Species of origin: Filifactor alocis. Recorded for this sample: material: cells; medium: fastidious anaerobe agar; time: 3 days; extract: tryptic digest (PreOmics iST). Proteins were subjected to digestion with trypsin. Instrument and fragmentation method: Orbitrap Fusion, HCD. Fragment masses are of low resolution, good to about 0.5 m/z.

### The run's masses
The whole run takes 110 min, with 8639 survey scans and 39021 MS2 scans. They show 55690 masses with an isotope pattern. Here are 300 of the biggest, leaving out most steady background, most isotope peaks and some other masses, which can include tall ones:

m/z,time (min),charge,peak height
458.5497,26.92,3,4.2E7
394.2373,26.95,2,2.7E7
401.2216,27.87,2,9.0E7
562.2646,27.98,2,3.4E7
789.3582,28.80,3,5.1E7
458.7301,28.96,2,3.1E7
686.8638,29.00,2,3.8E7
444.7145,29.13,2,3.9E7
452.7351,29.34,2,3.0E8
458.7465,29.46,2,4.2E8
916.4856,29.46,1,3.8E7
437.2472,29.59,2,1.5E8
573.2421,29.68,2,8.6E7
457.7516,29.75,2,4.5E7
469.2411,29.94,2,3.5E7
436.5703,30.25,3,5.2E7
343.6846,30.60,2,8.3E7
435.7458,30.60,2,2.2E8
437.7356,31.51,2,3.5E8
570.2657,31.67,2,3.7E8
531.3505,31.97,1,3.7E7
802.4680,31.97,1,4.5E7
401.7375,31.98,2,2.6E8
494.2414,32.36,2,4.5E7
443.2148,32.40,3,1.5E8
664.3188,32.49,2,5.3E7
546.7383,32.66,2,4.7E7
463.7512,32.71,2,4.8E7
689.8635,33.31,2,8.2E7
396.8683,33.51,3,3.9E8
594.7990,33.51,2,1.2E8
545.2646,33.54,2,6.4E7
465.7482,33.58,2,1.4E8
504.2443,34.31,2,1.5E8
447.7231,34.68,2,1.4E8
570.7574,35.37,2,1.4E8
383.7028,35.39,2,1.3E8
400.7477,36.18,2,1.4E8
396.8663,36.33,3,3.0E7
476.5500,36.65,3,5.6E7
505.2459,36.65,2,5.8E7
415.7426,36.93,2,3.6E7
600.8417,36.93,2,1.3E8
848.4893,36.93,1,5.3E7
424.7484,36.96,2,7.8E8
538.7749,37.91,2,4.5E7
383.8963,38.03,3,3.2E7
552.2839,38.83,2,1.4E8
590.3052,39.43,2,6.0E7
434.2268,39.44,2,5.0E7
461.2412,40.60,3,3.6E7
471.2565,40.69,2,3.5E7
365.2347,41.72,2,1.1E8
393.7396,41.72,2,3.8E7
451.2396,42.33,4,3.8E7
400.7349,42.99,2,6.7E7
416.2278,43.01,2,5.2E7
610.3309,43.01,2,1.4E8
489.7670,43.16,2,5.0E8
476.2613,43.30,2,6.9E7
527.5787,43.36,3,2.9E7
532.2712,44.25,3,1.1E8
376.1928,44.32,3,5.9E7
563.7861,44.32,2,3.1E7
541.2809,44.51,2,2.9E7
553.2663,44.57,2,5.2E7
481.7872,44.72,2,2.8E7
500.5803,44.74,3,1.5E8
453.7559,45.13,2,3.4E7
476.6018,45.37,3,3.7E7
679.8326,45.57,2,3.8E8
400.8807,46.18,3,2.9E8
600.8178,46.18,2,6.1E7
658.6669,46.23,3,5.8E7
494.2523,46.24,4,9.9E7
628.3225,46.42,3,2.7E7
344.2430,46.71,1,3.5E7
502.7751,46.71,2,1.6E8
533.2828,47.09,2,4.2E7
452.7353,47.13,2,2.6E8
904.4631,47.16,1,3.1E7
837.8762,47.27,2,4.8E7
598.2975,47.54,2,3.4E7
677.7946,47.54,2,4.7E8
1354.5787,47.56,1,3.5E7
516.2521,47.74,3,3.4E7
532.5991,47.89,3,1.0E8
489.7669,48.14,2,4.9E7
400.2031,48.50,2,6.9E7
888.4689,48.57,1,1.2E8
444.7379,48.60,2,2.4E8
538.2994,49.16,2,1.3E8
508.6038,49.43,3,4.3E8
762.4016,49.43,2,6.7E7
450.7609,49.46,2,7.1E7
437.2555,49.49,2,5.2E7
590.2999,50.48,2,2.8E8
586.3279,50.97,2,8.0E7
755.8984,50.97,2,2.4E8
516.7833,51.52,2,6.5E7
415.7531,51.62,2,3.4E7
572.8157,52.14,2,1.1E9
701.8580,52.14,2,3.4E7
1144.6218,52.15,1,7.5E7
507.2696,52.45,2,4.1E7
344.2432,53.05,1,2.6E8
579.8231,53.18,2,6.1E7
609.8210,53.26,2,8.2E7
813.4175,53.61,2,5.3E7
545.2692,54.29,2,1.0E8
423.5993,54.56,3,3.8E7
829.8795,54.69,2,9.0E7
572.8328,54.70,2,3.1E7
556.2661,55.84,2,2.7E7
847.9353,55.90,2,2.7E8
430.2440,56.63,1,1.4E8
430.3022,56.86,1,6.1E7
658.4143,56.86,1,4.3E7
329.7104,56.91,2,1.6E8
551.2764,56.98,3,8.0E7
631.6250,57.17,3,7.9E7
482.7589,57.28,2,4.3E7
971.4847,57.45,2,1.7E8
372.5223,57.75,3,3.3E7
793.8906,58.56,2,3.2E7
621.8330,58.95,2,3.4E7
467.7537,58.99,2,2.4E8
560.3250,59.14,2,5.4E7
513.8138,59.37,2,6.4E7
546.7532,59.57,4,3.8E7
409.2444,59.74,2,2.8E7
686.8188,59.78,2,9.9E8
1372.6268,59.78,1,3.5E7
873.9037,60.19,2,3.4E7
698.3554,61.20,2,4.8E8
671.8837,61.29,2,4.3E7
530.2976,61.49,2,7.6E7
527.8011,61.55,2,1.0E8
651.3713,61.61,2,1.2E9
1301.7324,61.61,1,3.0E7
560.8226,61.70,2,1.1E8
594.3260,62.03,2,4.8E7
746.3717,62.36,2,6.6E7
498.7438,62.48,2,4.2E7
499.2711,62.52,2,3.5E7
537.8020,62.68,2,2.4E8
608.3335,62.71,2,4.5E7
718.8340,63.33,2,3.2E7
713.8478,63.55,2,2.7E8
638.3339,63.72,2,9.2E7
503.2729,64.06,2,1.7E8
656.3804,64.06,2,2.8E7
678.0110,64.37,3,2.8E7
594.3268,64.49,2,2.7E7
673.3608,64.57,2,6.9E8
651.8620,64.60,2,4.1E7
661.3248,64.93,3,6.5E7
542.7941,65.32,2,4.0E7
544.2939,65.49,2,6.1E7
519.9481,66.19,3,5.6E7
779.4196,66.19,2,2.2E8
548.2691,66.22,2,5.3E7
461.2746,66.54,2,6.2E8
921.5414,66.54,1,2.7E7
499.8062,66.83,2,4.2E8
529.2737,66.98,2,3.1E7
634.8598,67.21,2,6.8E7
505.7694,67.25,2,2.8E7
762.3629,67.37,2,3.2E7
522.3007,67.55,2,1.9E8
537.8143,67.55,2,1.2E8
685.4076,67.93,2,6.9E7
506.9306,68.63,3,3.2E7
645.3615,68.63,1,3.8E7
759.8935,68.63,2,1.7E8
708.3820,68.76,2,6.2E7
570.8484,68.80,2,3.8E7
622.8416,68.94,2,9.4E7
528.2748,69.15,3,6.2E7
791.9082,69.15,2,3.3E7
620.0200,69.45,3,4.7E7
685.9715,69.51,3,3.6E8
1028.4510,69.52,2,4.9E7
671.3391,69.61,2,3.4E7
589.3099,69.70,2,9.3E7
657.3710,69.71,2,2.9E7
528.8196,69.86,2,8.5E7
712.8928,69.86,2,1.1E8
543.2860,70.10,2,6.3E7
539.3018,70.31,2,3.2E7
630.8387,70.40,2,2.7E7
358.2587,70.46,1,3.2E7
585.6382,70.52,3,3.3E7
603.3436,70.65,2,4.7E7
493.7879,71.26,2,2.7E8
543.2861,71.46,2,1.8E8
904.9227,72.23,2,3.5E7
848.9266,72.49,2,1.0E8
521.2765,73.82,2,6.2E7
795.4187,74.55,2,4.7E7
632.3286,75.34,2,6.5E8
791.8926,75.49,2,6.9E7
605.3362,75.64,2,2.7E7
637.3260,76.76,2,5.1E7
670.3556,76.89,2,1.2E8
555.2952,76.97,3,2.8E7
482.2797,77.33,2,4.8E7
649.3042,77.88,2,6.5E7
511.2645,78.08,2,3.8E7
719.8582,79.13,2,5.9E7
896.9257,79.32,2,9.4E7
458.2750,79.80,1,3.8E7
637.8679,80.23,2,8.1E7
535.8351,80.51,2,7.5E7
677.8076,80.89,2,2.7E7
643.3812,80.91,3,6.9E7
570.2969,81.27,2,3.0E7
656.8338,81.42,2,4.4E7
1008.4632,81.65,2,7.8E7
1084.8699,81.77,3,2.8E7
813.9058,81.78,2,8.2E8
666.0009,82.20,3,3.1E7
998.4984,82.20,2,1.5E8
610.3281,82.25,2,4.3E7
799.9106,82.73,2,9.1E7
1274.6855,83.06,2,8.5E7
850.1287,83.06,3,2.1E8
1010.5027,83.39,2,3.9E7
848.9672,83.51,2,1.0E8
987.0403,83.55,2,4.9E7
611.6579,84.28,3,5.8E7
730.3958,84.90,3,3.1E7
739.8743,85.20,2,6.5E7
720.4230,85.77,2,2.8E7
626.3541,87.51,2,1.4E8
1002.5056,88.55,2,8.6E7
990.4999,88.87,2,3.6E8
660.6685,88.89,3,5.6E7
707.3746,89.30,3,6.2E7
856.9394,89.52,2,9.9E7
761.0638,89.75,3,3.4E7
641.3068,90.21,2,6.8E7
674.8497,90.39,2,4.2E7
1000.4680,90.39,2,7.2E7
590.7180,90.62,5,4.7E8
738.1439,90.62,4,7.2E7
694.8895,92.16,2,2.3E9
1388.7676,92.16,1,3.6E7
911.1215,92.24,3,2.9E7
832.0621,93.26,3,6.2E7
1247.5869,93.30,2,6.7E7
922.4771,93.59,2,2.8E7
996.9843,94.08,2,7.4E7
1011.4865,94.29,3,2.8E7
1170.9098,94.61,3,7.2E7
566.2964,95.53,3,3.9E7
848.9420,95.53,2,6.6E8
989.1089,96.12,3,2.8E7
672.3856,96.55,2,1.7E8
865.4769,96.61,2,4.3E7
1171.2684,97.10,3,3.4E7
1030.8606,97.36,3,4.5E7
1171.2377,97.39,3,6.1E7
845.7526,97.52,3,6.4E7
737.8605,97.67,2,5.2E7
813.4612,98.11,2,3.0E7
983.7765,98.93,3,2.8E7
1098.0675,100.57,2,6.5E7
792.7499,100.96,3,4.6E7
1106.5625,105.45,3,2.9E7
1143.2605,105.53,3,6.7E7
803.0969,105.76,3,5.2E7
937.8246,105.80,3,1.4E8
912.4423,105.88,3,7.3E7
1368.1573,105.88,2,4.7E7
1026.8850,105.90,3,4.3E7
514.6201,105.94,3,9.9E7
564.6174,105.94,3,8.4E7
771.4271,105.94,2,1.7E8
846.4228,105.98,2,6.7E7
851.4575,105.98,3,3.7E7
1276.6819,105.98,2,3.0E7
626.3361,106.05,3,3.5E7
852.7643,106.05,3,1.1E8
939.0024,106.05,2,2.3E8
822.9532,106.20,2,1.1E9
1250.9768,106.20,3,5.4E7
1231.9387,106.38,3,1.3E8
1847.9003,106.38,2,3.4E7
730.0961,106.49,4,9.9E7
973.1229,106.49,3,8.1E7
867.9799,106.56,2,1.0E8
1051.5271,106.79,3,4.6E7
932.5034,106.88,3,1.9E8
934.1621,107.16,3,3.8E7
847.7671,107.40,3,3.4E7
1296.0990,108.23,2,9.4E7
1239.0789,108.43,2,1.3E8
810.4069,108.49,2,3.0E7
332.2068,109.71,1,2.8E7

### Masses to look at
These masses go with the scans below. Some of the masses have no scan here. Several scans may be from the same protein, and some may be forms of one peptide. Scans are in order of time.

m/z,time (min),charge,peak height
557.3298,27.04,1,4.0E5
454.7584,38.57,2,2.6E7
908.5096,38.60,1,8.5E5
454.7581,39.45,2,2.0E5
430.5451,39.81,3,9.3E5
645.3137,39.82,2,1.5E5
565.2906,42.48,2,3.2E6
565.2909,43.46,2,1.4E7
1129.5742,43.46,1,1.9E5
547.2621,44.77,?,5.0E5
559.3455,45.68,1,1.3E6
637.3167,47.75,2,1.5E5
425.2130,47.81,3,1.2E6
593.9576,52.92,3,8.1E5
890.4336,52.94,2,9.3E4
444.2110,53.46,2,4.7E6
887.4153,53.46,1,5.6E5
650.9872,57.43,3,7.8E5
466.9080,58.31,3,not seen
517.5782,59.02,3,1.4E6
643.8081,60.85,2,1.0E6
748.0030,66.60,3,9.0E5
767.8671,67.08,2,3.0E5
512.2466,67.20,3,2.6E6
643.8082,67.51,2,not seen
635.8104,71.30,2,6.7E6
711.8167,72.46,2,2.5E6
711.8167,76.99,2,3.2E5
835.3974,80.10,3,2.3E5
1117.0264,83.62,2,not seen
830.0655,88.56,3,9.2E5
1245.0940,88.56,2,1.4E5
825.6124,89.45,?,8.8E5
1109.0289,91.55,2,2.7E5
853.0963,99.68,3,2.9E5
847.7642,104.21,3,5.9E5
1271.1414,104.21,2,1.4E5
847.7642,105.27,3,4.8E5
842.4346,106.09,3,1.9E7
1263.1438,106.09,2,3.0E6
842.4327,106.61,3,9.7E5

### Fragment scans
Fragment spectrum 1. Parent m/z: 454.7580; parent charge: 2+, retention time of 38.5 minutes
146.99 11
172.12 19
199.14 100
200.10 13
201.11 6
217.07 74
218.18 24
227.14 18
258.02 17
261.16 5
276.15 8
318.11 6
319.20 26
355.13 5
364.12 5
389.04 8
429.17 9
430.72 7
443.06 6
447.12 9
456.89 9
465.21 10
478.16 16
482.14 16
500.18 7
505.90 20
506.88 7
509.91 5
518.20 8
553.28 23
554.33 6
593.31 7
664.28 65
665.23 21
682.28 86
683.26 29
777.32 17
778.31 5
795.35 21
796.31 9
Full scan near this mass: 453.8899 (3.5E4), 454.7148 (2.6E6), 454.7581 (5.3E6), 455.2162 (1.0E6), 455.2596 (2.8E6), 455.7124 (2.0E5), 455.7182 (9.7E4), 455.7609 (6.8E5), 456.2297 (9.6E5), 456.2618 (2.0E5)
Identified fragments:
ion	m/z
y1	146.99
a2	199.14
b2	227.14
y3	319.20
y4-17	465.21
y4	482.14
y5	553.28
y5 13C	554.33
y6-18	664.28
y6	682.28
y6 13C	683.26
y7	795.35
y7 13C	796.31
Best hit: LIEAYTAK
Estimated confidence: confident
Alternatives: none close

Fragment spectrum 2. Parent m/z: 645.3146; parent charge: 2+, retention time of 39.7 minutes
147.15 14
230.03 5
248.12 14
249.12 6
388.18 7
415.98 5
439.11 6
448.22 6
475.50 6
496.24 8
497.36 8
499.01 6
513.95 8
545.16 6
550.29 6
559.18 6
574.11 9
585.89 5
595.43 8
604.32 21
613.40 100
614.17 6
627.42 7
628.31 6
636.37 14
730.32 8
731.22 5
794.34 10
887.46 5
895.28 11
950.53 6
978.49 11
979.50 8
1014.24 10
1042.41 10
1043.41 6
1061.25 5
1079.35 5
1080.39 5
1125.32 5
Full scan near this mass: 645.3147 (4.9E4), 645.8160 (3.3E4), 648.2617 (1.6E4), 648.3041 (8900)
Identified fragments:
ion	m/z
y1	147.15
y2	248.12
y4	496.24
precursor-18^2+	636.37
b6	794.34
y7	887.46
b7	895.28
b8	1042.41
Best hit: VM[Oxidation]RDFETFTK
Estimated confidence: confident
Alternatives: none close

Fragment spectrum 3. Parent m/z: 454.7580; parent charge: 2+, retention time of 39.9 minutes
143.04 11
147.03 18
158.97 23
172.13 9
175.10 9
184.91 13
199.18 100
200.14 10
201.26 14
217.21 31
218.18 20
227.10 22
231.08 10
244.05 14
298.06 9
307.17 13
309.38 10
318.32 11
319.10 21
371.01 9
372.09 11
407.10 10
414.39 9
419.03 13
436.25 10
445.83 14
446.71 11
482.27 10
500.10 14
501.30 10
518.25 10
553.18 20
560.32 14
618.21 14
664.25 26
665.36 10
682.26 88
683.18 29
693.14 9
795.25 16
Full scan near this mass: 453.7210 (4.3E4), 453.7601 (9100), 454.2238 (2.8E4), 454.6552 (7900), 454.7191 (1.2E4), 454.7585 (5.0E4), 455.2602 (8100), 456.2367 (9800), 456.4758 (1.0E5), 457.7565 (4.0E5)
The same precursor as scan 1. Recurring here: that scan's b2, y1, y3, y4, y5, y6 and y7.
Identified fragments:
ion	m/z
y1	147.03
a2	199.18
b2	227.10
y3	319.10
precursor-18^2+	445.83
y4	482.27
y5	553.18
y6-18	664.25
y6-18 13C	665.36
y6	682.26
y6 13C	683.18
y7	795.25
Best hit: LIEAYTAK
Estimated confidence: confident
Alternatives: none close

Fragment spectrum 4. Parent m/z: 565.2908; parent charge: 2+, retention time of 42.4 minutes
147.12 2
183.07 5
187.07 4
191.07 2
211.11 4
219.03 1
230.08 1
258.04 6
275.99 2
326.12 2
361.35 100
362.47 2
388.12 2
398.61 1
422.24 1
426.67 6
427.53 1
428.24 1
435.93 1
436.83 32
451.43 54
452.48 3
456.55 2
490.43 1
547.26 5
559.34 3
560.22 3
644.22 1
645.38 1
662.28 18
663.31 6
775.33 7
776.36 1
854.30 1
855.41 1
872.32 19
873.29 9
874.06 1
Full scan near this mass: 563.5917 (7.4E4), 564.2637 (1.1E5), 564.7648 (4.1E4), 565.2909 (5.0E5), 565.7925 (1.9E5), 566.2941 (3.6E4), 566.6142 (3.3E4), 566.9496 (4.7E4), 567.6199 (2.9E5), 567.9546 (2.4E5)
Identified fragments:
ion	m/z
y1	147.12
y2	275.99
y8^2+	436.83
y5	547.26
y6	662.28
y6 13C	663.31
y7	775.33
y7 13C	776.36
y8	872.32
y8 13C	873.29
Best hit: AGEPLDGTIEK
Estimated confidence: confident
Alternatives: none close

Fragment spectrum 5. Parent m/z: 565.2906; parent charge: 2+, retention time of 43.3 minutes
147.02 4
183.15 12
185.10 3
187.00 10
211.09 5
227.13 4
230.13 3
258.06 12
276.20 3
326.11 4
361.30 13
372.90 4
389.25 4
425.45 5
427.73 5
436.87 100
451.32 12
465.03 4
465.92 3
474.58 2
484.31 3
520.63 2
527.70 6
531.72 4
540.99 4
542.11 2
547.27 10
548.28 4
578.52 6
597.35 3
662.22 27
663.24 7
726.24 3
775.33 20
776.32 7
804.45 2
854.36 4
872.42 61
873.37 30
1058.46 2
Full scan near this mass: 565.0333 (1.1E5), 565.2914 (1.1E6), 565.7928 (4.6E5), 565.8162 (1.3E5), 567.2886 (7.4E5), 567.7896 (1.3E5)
The same precursor as scan 4. The peaks in common include scan 4's y1, y2, y5, y6, y7, y8 and y8^2+.
Identified fragments:
ion	m/z
y1	147.02
a3	230.13
b3	258.06
y2	276.20
y3	389.25
y8^2+	436.87
y5	547.27
y5 13C	548.28
y6	662.22
y6 13C	663.24
y7	775.33
y7 13C	776.32
b9	854.36
y8	872.42
y8 13C	873.37
y10	1058.46
Best hit: AGEPLDGTIEK
Estimated confidence: confident
Alternatives: none close

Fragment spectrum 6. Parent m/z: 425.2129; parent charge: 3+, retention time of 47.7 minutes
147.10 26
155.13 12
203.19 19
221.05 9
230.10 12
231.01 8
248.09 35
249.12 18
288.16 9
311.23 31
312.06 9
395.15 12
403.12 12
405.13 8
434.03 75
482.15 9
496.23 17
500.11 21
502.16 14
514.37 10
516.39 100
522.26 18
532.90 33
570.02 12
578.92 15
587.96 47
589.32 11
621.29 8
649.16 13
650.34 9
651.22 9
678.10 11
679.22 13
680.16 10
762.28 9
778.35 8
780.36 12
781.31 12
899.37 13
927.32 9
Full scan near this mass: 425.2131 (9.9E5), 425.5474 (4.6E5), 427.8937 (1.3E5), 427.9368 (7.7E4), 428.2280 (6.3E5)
Relative to scan 2, this peptide measures about 16.00 Da lighter. Shared peaks include scan 2's y1, y2 and y4. Moved by the same mass: that scan's b6 to 778.35.
Identified fragments:
ion	m/z
y1	147.10
y2-18	230.10
y2	248.09
y3	395.15
y4	496.23
b4	502.16
y8^2+	522.26
y9^2+	587.96
b5	649.16
b6	778.35
Best hit: VMRDFETFTK
Estimated confidence: confident
Alternatives: none close

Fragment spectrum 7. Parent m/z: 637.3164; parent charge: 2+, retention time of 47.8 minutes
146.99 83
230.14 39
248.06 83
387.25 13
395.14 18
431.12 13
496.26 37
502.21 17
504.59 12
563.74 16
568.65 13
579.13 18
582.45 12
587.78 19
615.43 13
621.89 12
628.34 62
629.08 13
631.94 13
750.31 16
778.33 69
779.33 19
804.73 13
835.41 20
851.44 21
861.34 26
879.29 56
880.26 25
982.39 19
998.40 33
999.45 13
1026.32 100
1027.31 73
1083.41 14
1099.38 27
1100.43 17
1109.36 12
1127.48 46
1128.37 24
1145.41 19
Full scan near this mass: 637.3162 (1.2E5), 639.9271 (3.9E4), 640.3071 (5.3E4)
Same neutral mass as scan 6, in a different charge state and at about the same time. The peaks in common include that scan's b4, b6, y1, y2, y3, y4 and y9^2+.
Identified fragments:
ion	m/z
y1	146.99
y2	248.06
b3	387.25
y3	395.14
y4	496.26
b4	502.21
y9^2+	587.78
precursor-18^2+	628.34
a6	750.31
b6	778.33
b6 13C	779.33
b7-18	861.34
b7	879.29
b7 13C	880.26
b8	1026.32
b8 13C	1027.31
b9-18	1109.36
b9	1127.48
b9 13C	1128.37
Best hit: VMRDFETFTK
Estimated confidence: confident
Alternatives: none close

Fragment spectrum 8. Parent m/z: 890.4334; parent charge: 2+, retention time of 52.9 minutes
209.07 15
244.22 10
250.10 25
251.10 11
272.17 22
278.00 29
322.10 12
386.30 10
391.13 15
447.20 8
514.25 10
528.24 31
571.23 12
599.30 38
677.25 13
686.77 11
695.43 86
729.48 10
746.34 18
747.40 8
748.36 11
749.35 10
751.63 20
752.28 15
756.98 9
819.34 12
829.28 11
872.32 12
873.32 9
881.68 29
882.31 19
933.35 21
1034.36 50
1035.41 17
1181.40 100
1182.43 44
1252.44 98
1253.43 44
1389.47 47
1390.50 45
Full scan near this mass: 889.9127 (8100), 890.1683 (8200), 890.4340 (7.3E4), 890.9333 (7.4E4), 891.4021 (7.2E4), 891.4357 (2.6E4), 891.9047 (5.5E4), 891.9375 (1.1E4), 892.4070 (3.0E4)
Identified fragments:
ion	m/z
a2	250.10
y2	272.17
b2	278.00
y3	386.30
b3	391.13
y4	514.25
b4	528.24
a5	571.23
b5	599.30
y5	677.25
y12^2+	695.43
b6	746.34
b6 13C	747.40
y6	748.36
y13^2+	752.28
y7	819.34
b7-18	829.28
precursor-18^2+	881.68
y8	933.35
y9	1034.36
y9 13C	1035.41
y10	1181.40
y10 13C	1182.43
y11	1252.44
y11 13C	1253.43
y12	1389.47
y12 13C	1390.50
Best hit: NYIHAFTNAAYQNPR
Estimated confidence: confident
Alternatives: none close

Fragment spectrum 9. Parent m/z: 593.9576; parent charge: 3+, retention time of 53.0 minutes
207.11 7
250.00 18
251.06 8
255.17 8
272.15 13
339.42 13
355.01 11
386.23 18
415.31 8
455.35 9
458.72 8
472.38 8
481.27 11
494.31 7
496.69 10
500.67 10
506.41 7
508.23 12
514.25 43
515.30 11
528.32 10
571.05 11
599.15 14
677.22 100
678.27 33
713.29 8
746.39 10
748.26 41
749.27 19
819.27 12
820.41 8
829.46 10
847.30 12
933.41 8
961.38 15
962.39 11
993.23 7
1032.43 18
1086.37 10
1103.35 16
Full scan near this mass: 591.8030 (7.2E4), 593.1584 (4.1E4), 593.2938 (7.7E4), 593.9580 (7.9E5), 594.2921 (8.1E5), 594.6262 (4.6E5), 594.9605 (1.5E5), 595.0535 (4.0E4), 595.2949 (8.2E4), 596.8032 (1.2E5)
The same neutral mass as scan 8, in a different charge state and at about the same time. Shared peaks include scan 8's b5, y2, y3, y4, y5, y6, y7 and y8.
Identified fragments:
ion	m/z
a2	250.00
y2	272.15
y5^2+	339.42
y3	386.23
b7-18^2+	415.31
b8-18^2+	472.38
b8^2+	481.27
y4	514.25
y4 13C	515.30
b4	528.32
b5	599.15
y5	677.22
y5 13C	678.27
y6	748.26
y6 13C	749.27
y7	819.27
y7 13C	820.41
b7	847.30
y8	933.41
b8	961.38
b8 13C	962.39
b9	1032.43
b10	1103.35
Best hit: NYIHAFTNAAYQNPR
Estimated confidence: confident
Alternatives: none close

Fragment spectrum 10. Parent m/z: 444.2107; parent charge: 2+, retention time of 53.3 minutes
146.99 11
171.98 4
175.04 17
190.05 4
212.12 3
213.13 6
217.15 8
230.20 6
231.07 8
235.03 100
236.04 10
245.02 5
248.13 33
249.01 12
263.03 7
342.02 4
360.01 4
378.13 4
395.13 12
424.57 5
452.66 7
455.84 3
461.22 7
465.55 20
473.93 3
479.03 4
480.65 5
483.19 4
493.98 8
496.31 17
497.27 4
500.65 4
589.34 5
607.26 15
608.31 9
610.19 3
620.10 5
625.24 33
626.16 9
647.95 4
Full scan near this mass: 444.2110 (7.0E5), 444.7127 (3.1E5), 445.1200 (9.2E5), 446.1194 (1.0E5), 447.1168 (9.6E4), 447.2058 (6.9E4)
Against scan 6, this peptide measures about 386.21 Da lighter. Shared peaks include that scan's y1, y2, y3 and y4. Moved by the same mass: scan 6's b5 to 263.03 (b2 here).
Identified fragments:
ion	m/z
y1	146.99
y2-17	231.07
a2	235.03
b2-18	245.02
y2	248.13
b2	263.03
y3	395.13
y4	496.31
y4 13C	497.27
y5-18	607.26
y5	625.24
y5 13C	626.16
Best hit: DFETFTK
Estimated confidence: fairly confident
Alternatives: none close

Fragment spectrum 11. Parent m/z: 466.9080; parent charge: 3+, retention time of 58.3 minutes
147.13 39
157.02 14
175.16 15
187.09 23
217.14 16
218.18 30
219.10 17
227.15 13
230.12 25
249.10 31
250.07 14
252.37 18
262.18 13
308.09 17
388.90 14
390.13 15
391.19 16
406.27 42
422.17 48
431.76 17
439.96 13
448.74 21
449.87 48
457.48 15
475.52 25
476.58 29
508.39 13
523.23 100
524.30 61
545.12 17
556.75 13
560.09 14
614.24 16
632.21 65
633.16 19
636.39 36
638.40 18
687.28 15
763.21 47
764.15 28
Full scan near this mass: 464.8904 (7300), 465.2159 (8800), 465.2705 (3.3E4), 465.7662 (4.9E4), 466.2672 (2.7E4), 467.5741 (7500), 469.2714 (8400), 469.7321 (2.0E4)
Identified fragments:
ion	m/z
y1	147.13
b3^2+	175.16
y2	218.18
b5^2+	252.37
y5^2+	262.18
b4	406.27
y4	422.17
y8^2+	448.74
y5	523.23
b6-18	614.24
b6	632.21
b6 13C	633.16
y6	636.39
b7	763.21
b7 13C	764.15
Best hit: KGYGPEMITGFAK
Estimated confidence: confident
Alternatives: none close

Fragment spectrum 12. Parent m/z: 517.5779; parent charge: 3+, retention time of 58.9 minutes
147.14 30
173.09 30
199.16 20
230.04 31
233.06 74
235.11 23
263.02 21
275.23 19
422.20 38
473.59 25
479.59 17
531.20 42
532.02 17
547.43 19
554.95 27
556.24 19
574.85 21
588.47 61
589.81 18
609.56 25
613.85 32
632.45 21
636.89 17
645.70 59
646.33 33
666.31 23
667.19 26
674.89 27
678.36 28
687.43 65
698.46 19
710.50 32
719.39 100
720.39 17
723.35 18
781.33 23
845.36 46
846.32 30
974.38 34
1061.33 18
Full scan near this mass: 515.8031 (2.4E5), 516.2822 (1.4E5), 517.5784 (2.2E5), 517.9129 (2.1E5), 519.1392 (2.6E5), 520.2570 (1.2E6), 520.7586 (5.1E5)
Identified fragments:
ion	m/z
y1	147.14
a2	233.06
y2	275.23
y3	422.20
y8^2+	531.20
b9-18^2+	556.24
y9^2+	588.47
y10-18^2+	636.89
y10^2+	645.70
y5	698.46
y11^2+	719.39
y6	845.36
y6 13C	846.32
y7	974.38
y8	1061.33
Best hit: IFDNSEFM[Oxidation]EFKK
Estimated confidence: confident
Alternatives: none close

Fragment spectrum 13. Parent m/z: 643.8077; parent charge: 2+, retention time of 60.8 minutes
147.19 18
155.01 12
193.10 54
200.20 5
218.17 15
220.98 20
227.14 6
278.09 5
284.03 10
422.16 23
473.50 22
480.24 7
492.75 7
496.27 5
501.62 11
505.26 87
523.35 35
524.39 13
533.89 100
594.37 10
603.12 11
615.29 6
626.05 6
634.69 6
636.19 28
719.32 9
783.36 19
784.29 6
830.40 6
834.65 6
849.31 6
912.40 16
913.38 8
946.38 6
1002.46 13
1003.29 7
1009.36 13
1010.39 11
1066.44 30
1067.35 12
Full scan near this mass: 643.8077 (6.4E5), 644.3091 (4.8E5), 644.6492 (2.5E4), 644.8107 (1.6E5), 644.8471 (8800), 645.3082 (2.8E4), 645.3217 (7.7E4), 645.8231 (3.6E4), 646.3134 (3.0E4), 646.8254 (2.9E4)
Compared with scan 11, the neutral mass is about 112.10 Da lighter. Shared peaks include scan 11's y1, y2, y4, y5 and y6.
Identified fragments:
ion	m/z
y1	147.19
a2	193.10
y2-18	200.20
y2	218.17
b2	220.98
b3	278.09
y4	422.16
y9-18^2+	496.27
y9^2+	505.26
y5	523.35
y5 13C	524.39
y10^2+	533.89
y11^2+	615.29
precursor-18^2+	634.69
y6	636.19
y7	783.36
y7 13C	784.29
y8	912.40
y8 13C	913.38
y9	1009.36
y10	1066.44
y10 13C	1067.35
Best hit: GYGPEM[Oxidation]ITGFAK
Estimated confidence: confident
Alternatives: none close

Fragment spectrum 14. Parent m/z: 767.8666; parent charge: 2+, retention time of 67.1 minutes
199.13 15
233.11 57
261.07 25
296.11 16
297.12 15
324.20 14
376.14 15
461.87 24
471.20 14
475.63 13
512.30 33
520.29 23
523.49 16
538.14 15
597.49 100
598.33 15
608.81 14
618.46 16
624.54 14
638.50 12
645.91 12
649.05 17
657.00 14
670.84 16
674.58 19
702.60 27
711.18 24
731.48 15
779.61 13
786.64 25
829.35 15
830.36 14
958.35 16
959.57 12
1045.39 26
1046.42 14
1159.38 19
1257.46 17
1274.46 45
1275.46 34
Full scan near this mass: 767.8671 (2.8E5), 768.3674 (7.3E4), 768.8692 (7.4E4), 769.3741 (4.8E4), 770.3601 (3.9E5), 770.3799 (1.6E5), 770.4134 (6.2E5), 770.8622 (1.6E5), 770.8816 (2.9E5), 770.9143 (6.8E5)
Compared with scan 12, the neutral mass is about 15.99 Da lighter. Shifted by that mass, divided by the ion's charge: that scan's y6 to 829.35, y7 to 958.35, y8 to 1045.39, y11^2+ to 711.18.
Identified fragments:
ion	m/z
a2	233.11
b2	261.07
b3	376.14
y11^2+	711.18
y6	829.35
y7	958.35
y8	1045.39
y8 13C	1046.42
y9	1159.38
y10-17	1257.46
y10	1274.46
y10 13C	1275.46
Best hit: IFDNSEFMEFKK
Estimated confidence: confident
Alternatives: none close

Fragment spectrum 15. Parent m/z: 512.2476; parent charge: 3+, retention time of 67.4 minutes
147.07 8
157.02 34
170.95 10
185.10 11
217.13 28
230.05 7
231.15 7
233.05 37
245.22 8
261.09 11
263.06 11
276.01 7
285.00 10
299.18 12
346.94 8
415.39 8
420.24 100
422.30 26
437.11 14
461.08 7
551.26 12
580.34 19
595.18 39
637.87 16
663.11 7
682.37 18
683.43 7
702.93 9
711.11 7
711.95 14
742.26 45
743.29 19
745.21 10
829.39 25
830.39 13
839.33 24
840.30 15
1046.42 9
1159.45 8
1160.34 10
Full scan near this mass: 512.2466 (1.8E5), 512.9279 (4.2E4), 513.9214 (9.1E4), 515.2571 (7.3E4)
Same neutral mass as scan 14, in a different charge state and at about the same time. Recurring here: scan 14's b2, y6, y9 and y11^2+.
Identified fragments:
ion	m/z
y1	147.07
a2	233.05
b2	261.09
y4^2+	276.01
y6^2+	415.39
y3	422.30
y4	551.26
y9^2+	580.34
y10^2+	637.87
y5	682.37
y5 13C	683.43
y11^2+	711.11
y6	829.39
y6 13C	830.39
y9	1159.45
Best hit: IFDNSEFMEFKK
Estimated confidence: confident
Alternatives: none close

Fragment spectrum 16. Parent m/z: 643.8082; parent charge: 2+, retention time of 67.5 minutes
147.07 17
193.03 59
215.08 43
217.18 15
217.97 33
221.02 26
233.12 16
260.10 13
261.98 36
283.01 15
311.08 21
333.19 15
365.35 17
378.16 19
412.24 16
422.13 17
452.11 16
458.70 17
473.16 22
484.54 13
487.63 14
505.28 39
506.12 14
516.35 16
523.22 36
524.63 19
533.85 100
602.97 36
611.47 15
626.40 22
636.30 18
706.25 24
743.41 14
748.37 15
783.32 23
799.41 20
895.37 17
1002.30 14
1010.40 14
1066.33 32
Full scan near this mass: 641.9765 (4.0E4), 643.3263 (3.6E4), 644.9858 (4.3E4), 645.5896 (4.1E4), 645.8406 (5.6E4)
Same precursor as scan 13, but 7 min later. The peaks in common include scan 13's y2, y4, y5, y6, y7, y9^2+, y10 and y10^2+.
Identified fragments:
ion	m/z
y1	147.07
a2	193.03
y2	217.97
b2	221.02
b3-18	260.10
y4	422.13
y9^2+	505.28
y5	523.22
y10^2+	533.85
y6	636.30
y7	783.32
y8-17	895.37
y10	1066.33
Best hit: GYGPEM[Oxidation]ITGFAK
Estimated confidence: confident
Alternatives: none close

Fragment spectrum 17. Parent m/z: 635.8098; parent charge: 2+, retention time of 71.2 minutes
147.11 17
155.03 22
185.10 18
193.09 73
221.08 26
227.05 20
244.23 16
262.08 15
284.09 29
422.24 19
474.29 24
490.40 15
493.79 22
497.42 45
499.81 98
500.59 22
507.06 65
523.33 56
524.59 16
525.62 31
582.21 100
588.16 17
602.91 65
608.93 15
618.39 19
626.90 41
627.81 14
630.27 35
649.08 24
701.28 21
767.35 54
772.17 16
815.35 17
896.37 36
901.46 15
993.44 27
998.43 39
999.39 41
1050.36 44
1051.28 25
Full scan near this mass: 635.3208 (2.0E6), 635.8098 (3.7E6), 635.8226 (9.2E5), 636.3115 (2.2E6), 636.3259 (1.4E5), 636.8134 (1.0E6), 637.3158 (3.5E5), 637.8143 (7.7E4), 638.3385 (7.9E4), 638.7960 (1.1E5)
Compared with scan 13, this peptide measures about 16.00 Da lighter. Shared peaks include scan 13's b2, y1, y4 and y5. Moved by the same mass, divided by the ion's charge: scan 13's y7 to 767.35, y8 to 896.37, y9 to 993.44, y9^2+ to 497.42, y10 to 1050.36.
Identified fragments:
ion	m/z
y1	147.11
a2	193.09
b2	221.08
y4	422.24
y9^2+	497.42
y5	523.33
y10^2+	525.62
y6-18	618.39
precursor-18^2+	626.90
y7	767.35
y8	896.37
y9	993.44
y10	1050.36
y10 13C	1051.28
Best hit: GYGPEMITGFAK
Estimated confidence: confident
Alternatives: none close

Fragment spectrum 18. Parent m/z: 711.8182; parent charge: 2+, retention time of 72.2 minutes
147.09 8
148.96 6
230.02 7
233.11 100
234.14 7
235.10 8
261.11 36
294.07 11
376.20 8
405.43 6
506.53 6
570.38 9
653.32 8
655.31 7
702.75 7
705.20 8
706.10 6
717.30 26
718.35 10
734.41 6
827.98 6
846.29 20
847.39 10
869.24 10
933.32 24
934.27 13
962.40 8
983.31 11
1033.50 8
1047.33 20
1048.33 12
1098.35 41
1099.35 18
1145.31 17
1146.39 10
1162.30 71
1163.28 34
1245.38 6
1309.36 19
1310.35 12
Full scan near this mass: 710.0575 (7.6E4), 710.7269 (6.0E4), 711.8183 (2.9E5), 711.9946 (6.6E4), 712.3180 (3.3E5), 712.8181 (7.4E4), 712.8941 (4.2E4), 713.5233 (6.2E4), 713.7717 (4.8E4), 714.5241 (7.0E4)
Relative to scan 12, this peptide measures about 128.09 Da lighter. Recurring here: that scan's y1. Shifted by that mass: scan 12's y3 to 294.07 (y2 here), y5 to 570.38 (y4 here), y6 to 717.30 (y5 here), y7 to 846.29 (y6 here), y8 to 933.32 (y7 here).
Identified fragments:
ion	m/z
y1	147.09
a2	233.11
b2	261.11
y2	294.07
b3	376.20
y4	570.38
y10^2+	655.31
precursor-18^2+	702.75
y5	717.30
y5 13C	718.35
y6	846.29
y6 13C	847.39
y7	933.32
y7 13C	934.27
b8-17	983.31
y8	1047.33
y8 13C	1048.33
y9-17	1145.31
y9-17 13C	1146.39
y9	1162.30
y9 13C	1163.28
y10	1309.36
y10 13C	1310.35
Best hit: IFDNSEFM[Oxidation]EFK
Estimated confidence: confident
Alternatives: none close

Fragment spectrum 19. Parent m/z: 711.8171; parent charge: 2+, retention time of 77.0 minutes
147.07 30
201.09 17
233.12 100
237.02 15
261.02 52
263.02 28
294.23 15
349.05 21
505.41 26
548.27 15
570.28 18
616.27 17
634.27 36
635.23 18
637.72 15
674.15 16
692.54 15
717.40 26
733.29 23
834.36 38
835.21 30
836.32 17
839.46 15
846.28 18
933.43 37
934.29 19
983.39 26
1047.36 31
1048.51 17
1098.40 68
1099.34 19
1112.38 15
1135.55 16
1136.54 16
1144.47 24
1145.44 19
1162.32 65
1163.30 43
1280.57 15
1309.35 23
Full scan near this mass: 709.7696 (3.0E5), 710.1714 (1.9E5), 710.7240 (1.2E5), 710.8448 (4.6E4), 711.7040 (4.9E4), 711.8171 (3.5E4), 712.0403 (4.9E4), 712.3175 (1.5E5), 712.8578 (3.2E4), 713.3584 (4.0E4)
The same precursor as scan 18, but 5 min later. The peaks in common include that scan's y2, y4, y5, y6, y7, y8, y9 and y10.
Identified fragments:
ion	m/z
y1	147.07
a2	233.12
b2	261.02
y2	294.23
y4	570.28
y5	717.40
y6	846.28
y7	933.43
y7 13C	934.29
b8-17	983.39
y8	1047.36
y8 13C	1048.51
b9-17	1112.38
y9-18	1144.47
y9-18 13C	1145.44
y9	1162.32
y9 13C	1163.30
y10	1309.35
Best hit: IFDNSEFM[Oxidation]EFK
Estimated confidence: confident
Alternatives: none close

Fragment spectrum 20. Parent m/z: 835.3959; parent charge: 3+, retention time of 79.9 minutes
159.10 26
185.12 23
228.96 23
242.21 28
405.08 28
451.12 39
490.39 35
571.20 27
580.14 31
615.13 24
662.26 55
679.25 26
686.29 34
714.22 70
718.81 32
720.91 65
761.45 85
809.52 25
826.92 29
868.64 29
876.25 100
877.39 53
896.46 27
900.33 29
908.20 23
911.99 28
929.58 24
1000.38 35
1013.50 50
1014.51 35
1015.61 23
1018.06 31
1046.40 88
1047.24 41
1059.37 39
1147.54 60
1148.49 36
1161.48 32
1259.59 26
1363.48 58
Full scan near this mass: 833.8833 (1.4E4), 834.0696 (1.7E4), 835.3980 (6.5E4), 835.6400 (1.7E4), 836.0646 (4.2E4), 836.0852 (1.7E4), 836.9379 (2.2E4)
Identified fragments:
ion	m/z
imm. W	159.10
b7^2+ or b4-17	451.12
y4	490.39
b9^2+	571.20
b5	615.13
y6	662.26
b11^2+	679.25
b6	714.22
b12-18^2+	720.91
y7	761.45
y8	876.25
y8 13C	877.39
b7	900.33
b8	1013.50
b8 13C	1014.51
y10	1046.40
y10 13C	1047.24
y11	1147.54
y11 13C	1148.49
y13	1363.48
Best hit: DRVPM[Oxidation]VWIQDTTGIDVGDDAER
Estimated confidence: confident
Alternatives: none close

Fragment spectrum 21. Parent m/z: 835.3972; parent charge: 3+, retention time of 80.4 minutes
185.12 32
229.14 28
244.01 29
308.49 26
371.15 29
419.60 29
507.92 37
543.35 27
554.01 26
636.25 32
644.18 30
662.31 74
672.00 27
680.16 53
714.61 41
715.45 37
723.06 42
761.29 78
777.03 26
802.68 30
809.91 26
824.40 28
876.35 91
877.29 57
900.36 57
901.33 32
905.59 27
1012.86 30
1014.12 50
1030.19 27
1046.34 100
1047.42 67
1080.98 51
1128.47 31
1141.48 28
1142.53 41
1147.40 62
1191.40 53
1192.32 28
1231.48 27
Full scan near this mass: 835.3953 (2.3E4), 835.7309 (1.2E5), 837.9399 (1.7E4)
The same precursor as scan 20 and at about the same time. Recurring here: that scan's b7, y6, y7, y8, y10 and y11.
Identified fragments:
ion	m/z
a2	244.01
b5^2+	308.49
b3	371.15
y6-18	644.18
y6	662.31
y7	761.29
y15^2+	802.68
y8	876.35
y8 13C	877.29
b7	900.36
b7 13C	901.33
y10	1046.34
y10 13C	1047.42
b9	1141.48
y11	1147.40
y12-17	1231.48
Best hit: DRVPM[Oxidation]VWIQDTTGIDVGDDAER
Estimated confidence: fairly confident
Alternatives: none close

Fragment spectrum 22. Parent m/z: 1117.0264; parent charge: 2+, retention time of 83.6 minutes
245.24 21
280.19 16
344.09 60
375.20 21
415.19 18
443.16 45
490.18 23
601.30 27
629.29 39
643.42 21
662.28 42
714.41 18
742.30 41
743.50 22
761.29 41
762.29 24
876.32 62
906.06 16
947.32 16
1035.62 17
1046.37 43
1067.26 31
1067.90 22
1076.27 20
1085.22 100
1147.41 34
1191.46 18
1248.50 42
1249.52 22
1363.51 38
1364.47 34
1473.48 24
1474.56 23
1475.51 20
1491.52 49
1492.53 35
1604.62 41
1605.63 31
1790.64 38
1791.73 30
Against scan 20, the neutral mass is about 271.13 Da lighter. The peaks in common include scan 20's y4, y6, y7, y8, y10, y11 and y13. Shifted by that mass: scan 20's b5 to 344.09 (b3 here), b6 to 443.16 (b4 here), b7 to 629.29 (b5 here), b8 to 742.30 (b6 here).
Identified fragments:
ion	m/z
b3	344.09
y3	375.20
a4	415.19
b4	443.16
y4	490.18
a5	601.30
b5	629.29
y6	662.28
a6	714.41
b6	742.30
b6 13C	743.50
y7	761.29
y7 13C	762.29
y8	876.32
y10	1046.37
y19^2+	1067.26
y11	1147.41
y12	1248.50
y12 13C	1249.52
y13	1363.51
y13 13C	1364.47
y14-18	1473.48
y14	1491.52
y14 13C	1492.53
y15	1604.62
y15 13C	1605.63
y16	1790.64
y16 13C	1791.73
Best hit: VPM[Oxidation]VWIQDTTGIDVGDDAER
Estimated confidence: confident
Alternatives: none close

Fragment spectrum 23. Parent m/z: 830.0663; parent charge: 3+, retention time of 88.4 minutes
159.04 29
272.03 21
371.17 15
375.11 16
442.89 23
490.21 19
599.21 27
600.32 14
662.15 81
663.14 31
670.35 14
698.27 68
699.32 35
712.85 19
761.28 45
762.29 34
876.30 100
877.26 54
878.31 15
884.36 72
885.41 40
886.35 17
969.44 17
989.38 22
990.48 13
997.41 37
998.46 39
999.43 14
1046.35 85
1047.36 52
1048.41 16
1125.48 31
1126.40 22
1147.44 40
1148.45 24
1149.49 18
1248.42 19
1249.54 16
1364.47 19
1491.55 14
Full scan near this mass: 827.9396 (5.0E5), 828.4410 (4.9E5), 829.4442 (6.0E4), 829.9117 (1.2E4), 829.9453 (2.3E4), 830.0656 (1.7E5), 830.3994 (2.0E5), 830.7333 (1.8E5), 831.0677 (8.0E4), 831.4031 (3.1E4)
Against scan 20, this peptide measures about 15.99 Da lighter. The peaks in common include that scan's y4, y6, y7, y8, y10 and y11. Shifted by that mass: scan 20's b5 to 599.21, b6 to 698.27, b7 to 884.36, b8 to 997.41.
Identified fragments:
ion	m/z
imm. W	159.04
b2	272.03
b3	371.17
y3	375.11
b7^2+	442.89
y4	490.21
b5	599.21
b5 13C	600.32
y6	662.15
y6 13C	663.14
a6	670.35
b6	698.27
b6 13C	699.32
b12-18^2+	712.85
y7	761.28
y8	876.30
y8 13C	877.26
b7	884.36
b7 13C	885.41
a8	969.44
y9	989.38
y9 13C	990.48
b8	997.41
y10	1046.35
y10 13C	1047.36
b9	1125.48
b9 13C	1126.40
y11	1147.44
y11 13C	1148.45
y12	1248.42
y12 13C	1249.54
y14	1491.55
Best hit: DRVPMVWIQDTTGIDVGDDAER
Estimated confidence: confident
Alternatives: none close

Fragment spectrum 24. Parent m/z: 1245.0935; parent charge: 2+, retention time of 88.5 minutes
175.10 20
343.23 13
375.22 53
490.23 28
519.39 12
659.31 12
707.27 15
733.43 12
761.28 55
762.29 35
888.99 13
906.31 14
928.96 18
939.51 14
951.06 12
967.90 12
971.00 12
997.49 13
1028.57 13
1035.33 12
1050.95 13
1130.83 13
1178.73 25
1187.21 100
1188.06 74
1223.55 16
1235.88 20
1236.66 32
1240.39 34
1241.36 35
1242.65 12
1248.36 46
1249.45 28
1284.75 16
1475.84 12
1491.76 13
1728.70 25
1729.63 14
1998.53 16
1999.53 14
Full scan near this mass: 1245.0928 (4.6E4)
Identified fragments:
ion	m/z
y1	175.10
a3	343.23
y3	375.22
y4	490.23
y7	761.28
y7 13C	762.29
b8	997.49
y21^2+	1187.21
b10-17	1223.55
precursor-18^2+	1235.88
b10	1240.39
y12	1248.36
y12 13C	1249.45
y14	1491.76
Best hit: DRVPMVWIQDTTGIDVGDDAER isolated at M+1
Estimated confidence: fairly confident
Alternatives: none close

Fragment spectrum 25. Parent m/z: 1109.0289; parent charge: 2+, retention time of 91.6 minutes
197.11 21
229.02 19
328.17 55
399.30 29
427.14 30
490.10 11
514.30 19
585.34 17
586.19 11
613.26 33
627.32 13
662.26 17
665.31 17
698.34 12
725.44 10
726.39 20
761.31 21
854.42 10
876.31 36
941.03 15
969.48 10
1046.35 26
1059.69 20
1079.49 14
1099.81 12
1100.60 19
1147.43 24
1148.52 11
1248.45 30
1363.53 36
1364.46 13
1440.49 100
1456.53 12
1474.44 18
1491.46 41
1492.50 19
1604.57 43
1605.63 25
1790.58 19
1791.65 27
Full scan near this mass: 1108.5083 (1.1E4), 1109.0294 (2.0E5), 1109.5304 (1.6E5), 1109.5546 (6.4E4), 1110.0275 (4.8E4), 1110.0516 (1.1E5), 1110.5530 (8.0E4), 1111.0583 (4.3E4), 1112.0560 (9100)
Relative to scan 22, the neutral mass is about 15.99 Da lighter. Shared peaks include that scan's y7, y8, y10, y11, y12, y13, y14 and y15. Moved by the same mass, divided by the ion's charge: that scan's b3 to 328.17, b4 to 427.14, b5 to 613.26, b6 to 726.39, y19^2+ to 1059.69.
Identified fragments:
ion	m/z
b2	197.11
b3	328.17
a4	399.30
b4	427.14
y4	490.10
a5	585.34
b5	613.26
y6	662.26
a6	698.34
b6	726.39
y7	761.31
b7	854.42
y8	876.31
b8	969.48
y10	1046.35
y19^2+	1059.69
precursor-18^2+	1099.81
y11	1147.43
y11 13C	1148.52
y12	1248.45
y13	1363.53
y13 13C	1364.46
b13	1456.53
y14	1491.46
y14 13C	1492.50
y15	1604.57
y15 13C	1605.63
Best hit: VPMVWIQDTTGIDVGDDAER
Estimated confidence: confident
Alternatives: none close

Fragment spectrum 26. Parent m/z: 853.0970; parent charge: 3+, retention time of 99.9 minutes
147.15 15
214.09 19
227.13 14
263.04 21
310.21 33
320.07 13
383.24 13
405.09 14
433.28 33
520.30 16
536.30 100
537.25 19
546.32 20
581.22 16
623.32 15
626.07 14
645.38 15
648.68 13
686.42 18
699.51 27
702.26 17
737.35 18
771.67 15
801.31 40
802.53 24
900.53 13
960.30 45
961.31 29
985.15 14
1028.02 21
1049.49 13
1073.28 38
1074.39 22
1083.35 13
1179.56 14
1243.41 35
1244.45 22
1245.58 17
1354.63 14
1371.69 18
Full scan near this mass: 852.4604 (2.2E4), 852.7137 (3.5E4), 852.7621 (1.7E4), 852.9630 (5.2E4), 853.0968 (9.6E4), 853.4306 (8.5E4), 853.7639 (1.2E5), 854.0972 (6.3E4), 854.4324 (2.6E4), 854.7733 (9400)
Identified fragments:
ion	m/z
y1	147.15
b2	263.04
y2	310.21
b3	320.07
a4	405.09
b4	433.28
y4	536.30
y4 13C	537.25
b5	546.32
b6	645.38
y11^2+ or b14^2+	686.42
y5	699.51
b7	702.26
y12^2+	737.35
b8	801.31
b9	900.53
y7	960.30
y7 13C	961.31
y8	1073.28
y8 13C	1074.39
y10	1243.41
y10 13C	1244.45
y11-17 or b14-17	1354.63
y11 or b14	1371.69
Best hit: M[Oxidation]DGLLVGVVANTQGLLM[Oxidation]NYPEYK
Estimated confidence: confident
Alternatives: none close

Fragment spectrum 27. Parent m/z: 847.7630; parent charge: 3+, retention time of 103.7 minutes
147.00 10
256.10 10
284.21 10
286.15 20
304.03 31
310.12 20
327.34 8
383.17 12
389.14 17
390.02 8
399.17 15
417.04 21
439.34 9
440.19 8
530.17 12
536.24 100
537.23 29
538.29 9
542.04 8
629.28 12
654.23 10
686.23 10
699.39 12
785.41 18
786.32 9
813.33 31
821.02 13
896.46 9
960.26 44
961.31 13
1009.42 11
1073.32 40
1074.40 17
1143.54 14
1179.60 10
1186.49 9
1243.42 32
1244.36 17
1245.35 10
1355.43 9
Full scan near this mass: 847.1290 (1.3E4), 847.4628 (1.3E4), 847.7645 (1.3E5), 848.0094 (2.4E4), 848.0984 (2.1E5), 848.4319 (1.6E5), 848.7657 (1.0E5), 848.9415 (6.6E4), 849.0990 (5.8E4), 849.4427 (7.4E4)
Against scan 26, the neutral mass is about 16.00 Da lighter. Recurring here: scan 26's y1, y2, y4, y5, y7, y8 and y10. Shifted by that mass: that scan's b3 to 304.03, b4 to 417.04, b5 to 530.17, b6 to 629.28, b8 to 785.41.
Identified fragments:
ion	m/z
y1	147.00
b3	304.03
y2	310.12
a4	389.14
b4-18	399.17
b4	417.04
y3	439.34
b5	530.17
y4	536.24
y4 13C	537.23
b6	629.28
b7 or y11^2+	686.23
y5	699.39
b8	785.41
b8 13C	786.32
y6	813.33
y7	960.26
y7 13C	961.31
y8	1073.32
y8 13C	1074.40
y9	1186.49
y10	1243.42
y10 13C	1244.36
Best hit: MDGLLVGVVANTQGLLM[Oxidation]NYPEYK
Estimated confidence: confident
Alternatives: none close

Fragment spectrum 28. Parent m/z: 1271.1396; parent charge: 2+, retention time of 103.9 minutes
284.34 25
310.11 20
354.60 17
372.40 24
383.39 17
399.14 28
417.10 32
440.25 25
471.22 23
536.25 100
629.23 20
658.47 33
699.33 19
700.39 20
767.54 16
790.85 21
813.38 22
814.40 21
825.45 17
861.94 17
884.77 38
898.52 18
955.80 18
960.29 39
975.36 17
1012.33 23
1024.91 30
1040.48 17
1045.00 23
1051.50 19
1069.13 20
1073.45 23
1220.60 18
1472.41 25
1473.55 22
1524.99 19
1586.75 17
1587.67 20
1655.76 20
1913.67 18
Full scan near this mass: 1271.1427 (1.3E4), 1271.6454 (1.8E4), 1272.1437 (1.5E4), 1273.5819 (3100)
Same neutral mass as scan 27, at another charge and at about the same time. The peaks in common include scan 27's b4, b6, y2, y4, y5, y6, y7 and y8.
Identified fragments:
ion	m/z
y2	310.11
b4-18	399.14
b4	417.10
y4	536.25
b6	629.23
a7	658.47
y5	699.33
b8-18	767.54
y6	813.38
b9	884.77
y7	960.29
b11-18	1051.50
y8	1073.45
y12	1472.41
y12 13C	1473.55
y13	1586.75
y13 13C	1587.67
Best hit: MDGLLVGVVANTQGLLM[Oxidation]NYPEYK
Estimated confidence: confident
Alternatives: none close

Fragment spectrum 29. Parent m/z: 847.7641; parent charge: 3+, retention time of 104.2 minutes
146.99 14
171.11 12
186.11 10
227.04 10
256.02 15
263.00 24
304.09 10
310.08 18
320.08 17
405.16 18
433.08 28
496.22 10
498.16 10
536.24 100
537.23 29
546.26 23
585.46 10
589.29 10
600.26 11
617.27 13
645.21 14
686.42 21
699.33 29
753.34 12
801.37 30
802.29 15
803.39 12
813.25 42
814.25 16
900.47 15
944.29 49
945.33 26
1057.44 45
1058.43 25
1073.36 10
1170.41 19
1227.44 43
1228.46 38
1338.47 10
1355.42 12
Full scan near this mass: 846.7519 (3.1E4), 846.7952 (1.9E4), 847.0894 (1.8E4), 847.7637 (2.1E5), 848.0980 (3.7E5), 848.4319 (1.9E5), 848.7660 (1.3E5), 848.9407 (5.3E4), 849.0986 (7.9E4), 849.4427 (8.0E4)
The same precursor as scan 27 and at about the same time. A modification may sit on another residue here, which would move the fragments between the two sites. Shared peaks include that scan's y1, y2, y4, y5 and y6.
Identified fragments:
ion	m/z
y1	146.99
b2	263.00
y2	310.08
b3	320.08
b4	433.08
y4	536.24
y4 13C	537.23
b5	546.26
a6	617.27
b6	645.21
b14^2+	686.42
y5	699.33
b8	801.37
b8 13C	802.29
y6	813.25
y6 13C	814.25
b9	900.47
y7	944.29
y7 13C	945.33
y8	1057.44
y8 13C	1058.43
y9	1170.41
y10	1227.44
y10 13C	1228.46
Best hit: M[Oxidation]DGLLVGVVANTQGLLMNYPEYK
Estimated confidence: confident
Alternatives: none close

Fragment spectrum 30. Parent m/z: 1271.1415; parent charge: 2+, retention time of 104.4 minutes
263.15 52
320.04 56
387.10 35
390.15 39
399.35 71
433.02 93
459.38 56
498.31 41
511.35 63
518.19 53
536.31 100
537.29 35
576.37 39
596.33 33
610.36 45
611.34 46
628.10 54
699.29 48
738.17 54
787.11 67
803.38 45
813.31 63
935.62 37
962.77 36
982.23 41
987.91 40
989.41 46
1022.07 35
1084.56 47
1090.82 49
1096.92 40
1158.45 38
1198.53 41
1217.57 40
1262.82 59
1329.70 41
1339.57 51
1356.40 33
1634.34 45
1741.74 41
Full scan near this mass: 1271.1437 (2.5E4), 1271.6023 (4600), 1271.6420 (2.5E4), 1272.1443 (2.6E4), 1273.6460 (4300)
The same neutral mass as scan 27, at another charge. A modification may sit on another residue here, which would move the fragments between the two sites. Shared peaks include that scan's y4, y5 and y6.
Identified fragments:
ion	m/z
b2	263.15
b3	320.04
b4	433.02
y4	536.31
y4 13C	537.29
y5	699.29
y6	813.31
Best hit: M[Oxidation]DGLLVGVVANTQGLLMNYPEYK
Estimated confidence: fairly confident
Alternatives: none close

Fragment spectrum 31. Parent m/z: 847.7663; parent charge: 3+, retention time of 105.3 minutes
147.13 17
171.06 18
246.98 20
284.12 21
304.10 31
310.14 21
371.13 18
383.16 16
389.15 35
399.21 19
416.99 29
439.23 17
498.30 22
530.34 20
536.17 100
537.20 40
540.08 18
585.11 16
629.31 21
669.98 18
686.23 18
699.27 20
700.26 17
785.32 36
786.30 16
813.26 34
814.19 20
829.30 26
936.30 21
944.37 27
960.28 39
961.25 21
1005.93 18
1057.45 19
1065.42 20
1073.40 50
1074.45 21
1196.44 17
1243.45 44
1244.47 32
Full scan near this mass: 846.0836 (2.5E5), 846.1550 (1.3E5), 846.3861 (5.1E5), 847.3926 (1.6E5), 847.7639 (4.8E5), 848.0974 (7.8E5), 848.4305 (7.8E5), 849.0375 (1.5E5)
Same precursor as scan 29. A modification may sit on another residue here, which would move the fragments between the two sites. Recurring here: that scan's y1, y2, y4, y5 and y6.
Identified fragments:
ion	m/z
y1	147.13
b2	246.98
b3	304.10
y2	310.14
b4	416.99
y3	439.23
y4	536.17
y4 13C	537.20
b6	629.31
b7 or y11^2+	686.23
y5	699.27
b8	785.32
b8 13C	786.30
y6	813.26
y6 13C	814.19
y14^2+	829.30
y7	960.28
y7 13C	961.25
y8	1073.40
y8 13C	1074.45
y10	1243.45
y10 13C	1244.47
Best hit: MDGLLVGVVANTQGLLM[Oxidation]NYPEYK
Estimated confidence: confident
Alternatives: none close

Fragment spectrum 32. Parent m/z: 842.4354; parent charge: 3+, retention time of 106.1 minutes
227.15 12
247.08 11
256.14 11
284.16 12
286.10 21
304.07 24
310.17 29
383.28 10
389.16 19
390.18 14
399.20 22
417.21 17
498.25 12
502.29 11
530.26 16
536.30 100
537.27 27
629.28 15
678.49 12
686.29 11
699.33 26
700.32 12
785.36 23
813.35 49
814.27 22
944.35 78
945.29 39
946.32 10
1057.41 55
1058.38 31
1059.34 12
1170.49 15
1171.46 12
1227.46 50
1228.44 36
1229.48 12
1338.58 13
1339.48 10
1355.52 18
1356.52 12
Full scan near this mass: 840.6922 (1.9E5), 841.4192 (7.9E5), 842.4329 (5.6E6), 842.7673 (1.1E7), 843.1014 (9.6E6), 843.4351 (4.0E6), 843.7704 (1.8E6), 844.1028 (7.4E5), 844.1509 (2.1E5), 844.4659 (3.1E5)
Compared with scan 28, this peptide measures about 15.98 Da lighter. The peaks in common include scan 28's b4, b6, y2, y4, y5 and y6. Shifted by that mass: scan 28's y7 to 944.35, y8 to 1057.41.
Identified fragments:
ion	m/z
b2	247.08
b3-18	286.10
b3	304.07
y2	310.17
a4	389.16
b4-18	399.20
b4	417.21
b5	530.26
y4	536.30
y4 13C	537.27
b6	629.28
b14^2+ or y11^2+	678.49
b7	686.29
y5	699.33
y5 13C	700.32
b8	785.36
y6	813.35
y6 13C	814.27
y7	944.35
y7 13C	945.29
y8	1057.41
y8 13C	1058.38
y9	1170.49
y9 13C	1171.46
y10	1227.46
y10 13C	1228.44
y11-17 or b14-17	1338.58
y11 or b14	1355.52
Best hit: MDGLLVGVVANTQGLLMNYPEYK
Estimated confidence: confident
Alternatives: none close

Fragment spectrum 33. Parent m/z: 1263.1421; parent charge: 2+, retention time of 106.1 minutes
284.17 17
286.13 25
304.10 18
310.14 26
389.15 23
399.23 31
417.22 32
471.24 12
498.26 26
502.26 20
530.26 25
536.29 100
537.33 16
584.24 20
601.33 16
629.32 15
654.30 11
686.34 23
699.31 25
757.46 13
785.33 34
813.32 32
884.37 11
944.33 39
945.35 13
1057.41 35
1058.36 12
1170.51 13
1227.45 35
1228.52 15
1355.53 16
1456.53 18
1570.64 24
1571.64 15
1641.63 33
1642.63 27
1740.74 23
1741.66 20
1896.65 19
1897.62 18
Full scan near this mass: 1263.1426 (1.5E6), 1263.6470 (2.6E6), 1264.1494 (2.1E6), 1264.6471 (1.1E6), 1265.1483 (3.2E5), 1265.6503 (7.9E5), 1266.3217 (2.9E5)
Same neutral mass as scan 32, in a different charge state and at about the same time. Shared peaks include that scan's b8, y2, y4, y5, y6, y7, y8 and y10.
Identified fragments:
ion	m/z
b3-18	286.13
b3	304.10
y2	310.14
a4	389.15
b4-18	399.23
b4	417.22
a5	502.26
b5	530.26
y4	536.29
y4 13C	537.33
a6	601.33
b6	629.32
b7	686.34
y5	699.31
a8	757.46
b8	785.33
y6	813.32
b9	884.37
y7	944.33
y7 13C	945.35
y8	1057.41
y8 13C	1058.36
y9 or b12	1170.51
y10	1227.45
y10 13C	1228.52
y11 or b14	1355.53
y12	1456.53
y13	1570.64
y13 13C	1571.64
y14	1641.63
y14 13C	1642.63
y15	1740.74
y15 13C	1741.66
y17	1896.65
y17 13C	1897.62
Best hit: MDGLLVGVVANTQGLLMNYPEYK
Estimated confidence: confident
Alternatives: none close

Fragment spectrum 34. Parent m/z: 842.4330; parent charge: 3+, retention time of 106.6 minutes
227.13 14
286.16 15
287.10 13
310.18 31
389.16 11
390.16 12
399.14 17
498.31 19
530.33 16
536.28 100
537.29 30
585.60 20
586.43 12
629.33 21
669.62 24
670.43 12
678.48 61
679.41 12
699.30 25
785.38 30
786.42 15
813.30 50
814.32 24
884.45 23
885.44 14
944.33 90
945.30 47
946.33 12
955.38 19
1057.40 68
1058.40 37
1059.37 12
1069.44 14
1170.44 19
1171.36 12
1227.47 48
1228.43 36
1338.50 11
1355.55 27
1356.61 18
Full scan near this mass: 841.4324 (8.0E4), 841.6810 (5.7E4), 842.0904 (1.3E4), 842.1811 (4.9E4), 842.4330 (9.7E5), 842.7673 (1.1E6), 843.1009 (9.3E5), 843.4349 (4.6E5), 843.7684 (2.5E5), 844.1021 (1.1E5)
Same precursor as scan 32. Shared peaks include scan 32's b8, y2, y4, y5, y6, y7, y8 and y10.
Identified fragments:
ion	m/z
b3-18	286.16
y2	310.18
a4	389.16
b4-18	399.14
b5	530.33
y4	536.28
y4 13C	537.29
b12^2+ or y9^2+	585.60
b6	629.33
y11^2+ or b14^2+	678.48
y5	699.30
b8	785.38
b8 13C	786.42
y6	813.30
y6 13C	814.32
b9	884.45
b9 13C	885.44
y7	944.33
y7 13C	945.30
b10	955.38
y8	1057.40
y8 13C	1058.40
b11	1069.44
y9 or b12	1170.44
y10	1227.47
y10 13C	1228.43
y11-17 or b14-17	1338.50
y11 or b14	1355.55
Best hit: MDGLLVGVVANTQGLLMNYPEYK
Estimated confidence: confident
Alternatives: none close

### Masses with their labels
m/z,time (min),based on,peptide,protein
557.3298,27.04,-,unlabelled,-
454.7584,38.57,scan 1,LIEAYTAK,gcdA
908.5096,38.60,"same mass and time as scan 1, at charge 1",LIEAYTAK,gcdA
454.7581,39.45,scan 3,LIEAYTAK,gcdA
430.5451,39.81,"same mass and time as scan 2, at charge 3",VM[Oxidation]RDFETFTK,gcdA
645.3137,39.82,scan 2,VM[Oxidation]RDFETFTK,gcdA
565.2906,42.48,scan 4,AGEPLDGTIEK,gcdA
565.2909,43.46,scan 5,AGEPLDGTIEK,gcdA
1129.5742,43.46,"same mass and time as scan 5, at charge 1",AGEPLDGTIEK,gcdA
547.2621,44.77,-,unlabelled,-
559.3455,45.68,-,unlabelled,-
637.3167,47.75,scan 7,VMRDFETFTK,gcdA
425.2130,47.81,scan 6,VMRDFETFTK,gcdA
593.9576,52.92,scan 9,NYIHAFTNAAYQNPR,gcdA
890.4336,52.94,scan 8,NYIHAFTNAAYQNPR,gcdA
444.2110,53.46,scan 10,DFETFTK,gcdA
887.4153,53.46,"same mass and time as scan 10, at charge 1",DFETFTK,gcdA
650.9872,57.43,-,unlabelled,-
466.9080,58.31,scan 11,KGYGPEMITGFAK,gcdA
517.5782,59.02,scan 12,IFDNSEFM[Oxidation]EFKK,gcdA
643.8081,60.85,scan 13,GYGPEM[Oxidation]ITGFAK,gcdA
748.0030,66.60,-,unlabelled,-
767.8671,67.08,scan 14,IFDNSEFMEFKK,gcdA
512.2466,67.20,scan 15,IFDNSEFMEFKK,gcdA
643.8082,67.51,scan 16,GYGPEM[Oxidation]ITGFAK,gcdA
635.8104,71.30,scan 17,GYGPEMITGFAK,gcdA
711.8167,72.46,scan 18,IFDNSEFM[Oxidation]EFK,gcdA
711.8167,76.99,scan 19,IFDNSEFM[Oxidation]EFK,gcdA
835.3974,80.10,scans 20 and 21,DRVPM[Oxidation]VWIQDTTGIDVGDDAER,gcdA
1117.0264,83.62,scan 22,VPM[Oxidation]VWIQDTTGIDVGDDAER,gcdA
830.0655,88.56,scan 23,DRVPMVWIQDTTGIDVGDDAER,gcdA
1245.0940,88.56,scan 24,DRVPMVWIQDTTGIDVGDDAER isolated at M+1,gcdA
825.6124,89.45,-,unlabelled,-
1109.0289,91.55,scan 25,VPMVWIQDTTGIDVGDDAER,gcdA
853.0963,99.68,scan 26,M[Oxidation]DGLLVGVVANTQGLLM[Oxidation]NYPEYK,gcdA
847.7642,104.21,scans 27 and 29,M[Oxidation]DGLLVGVVANTQGLLMNYPEYK,gcdA
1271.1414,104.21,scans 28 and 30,MDGLLVGVVANTQGLLM[Oxidation]NYPEYK,gcdA
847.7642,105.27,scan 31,MDGLLVGVVANTQGLLM[Oxidation]NYPEYK,gcdA
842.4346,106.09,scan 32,MDGLLVGVVANTQGLLMNYPEYK,gcdA
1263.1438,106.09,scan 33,MDGLLVGVVANTQGLLMNYPEYK,gcdA
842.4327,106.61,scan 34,MDGLLVGVVANTQGLLMNYPEYK,gcdA

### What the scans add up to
- Scans 1, 2, 3, 4, 5, 6, 7, 8, 9, 10, 11, 12, 13, 14, 15, 16, 17, 18, 19, 20, 21, 22, 23, 24, 25, 26, 27, 28, 29, 30, 31, 32, 33 and 34: 12 peptides of Glutaconyl-CoA decarboxylase subunit alpha (gcdA, D6GTN3). These scans cover residues 330-376, 404-425, 505-515, 519-526, 549-563 and 576-585 of its 585 residues.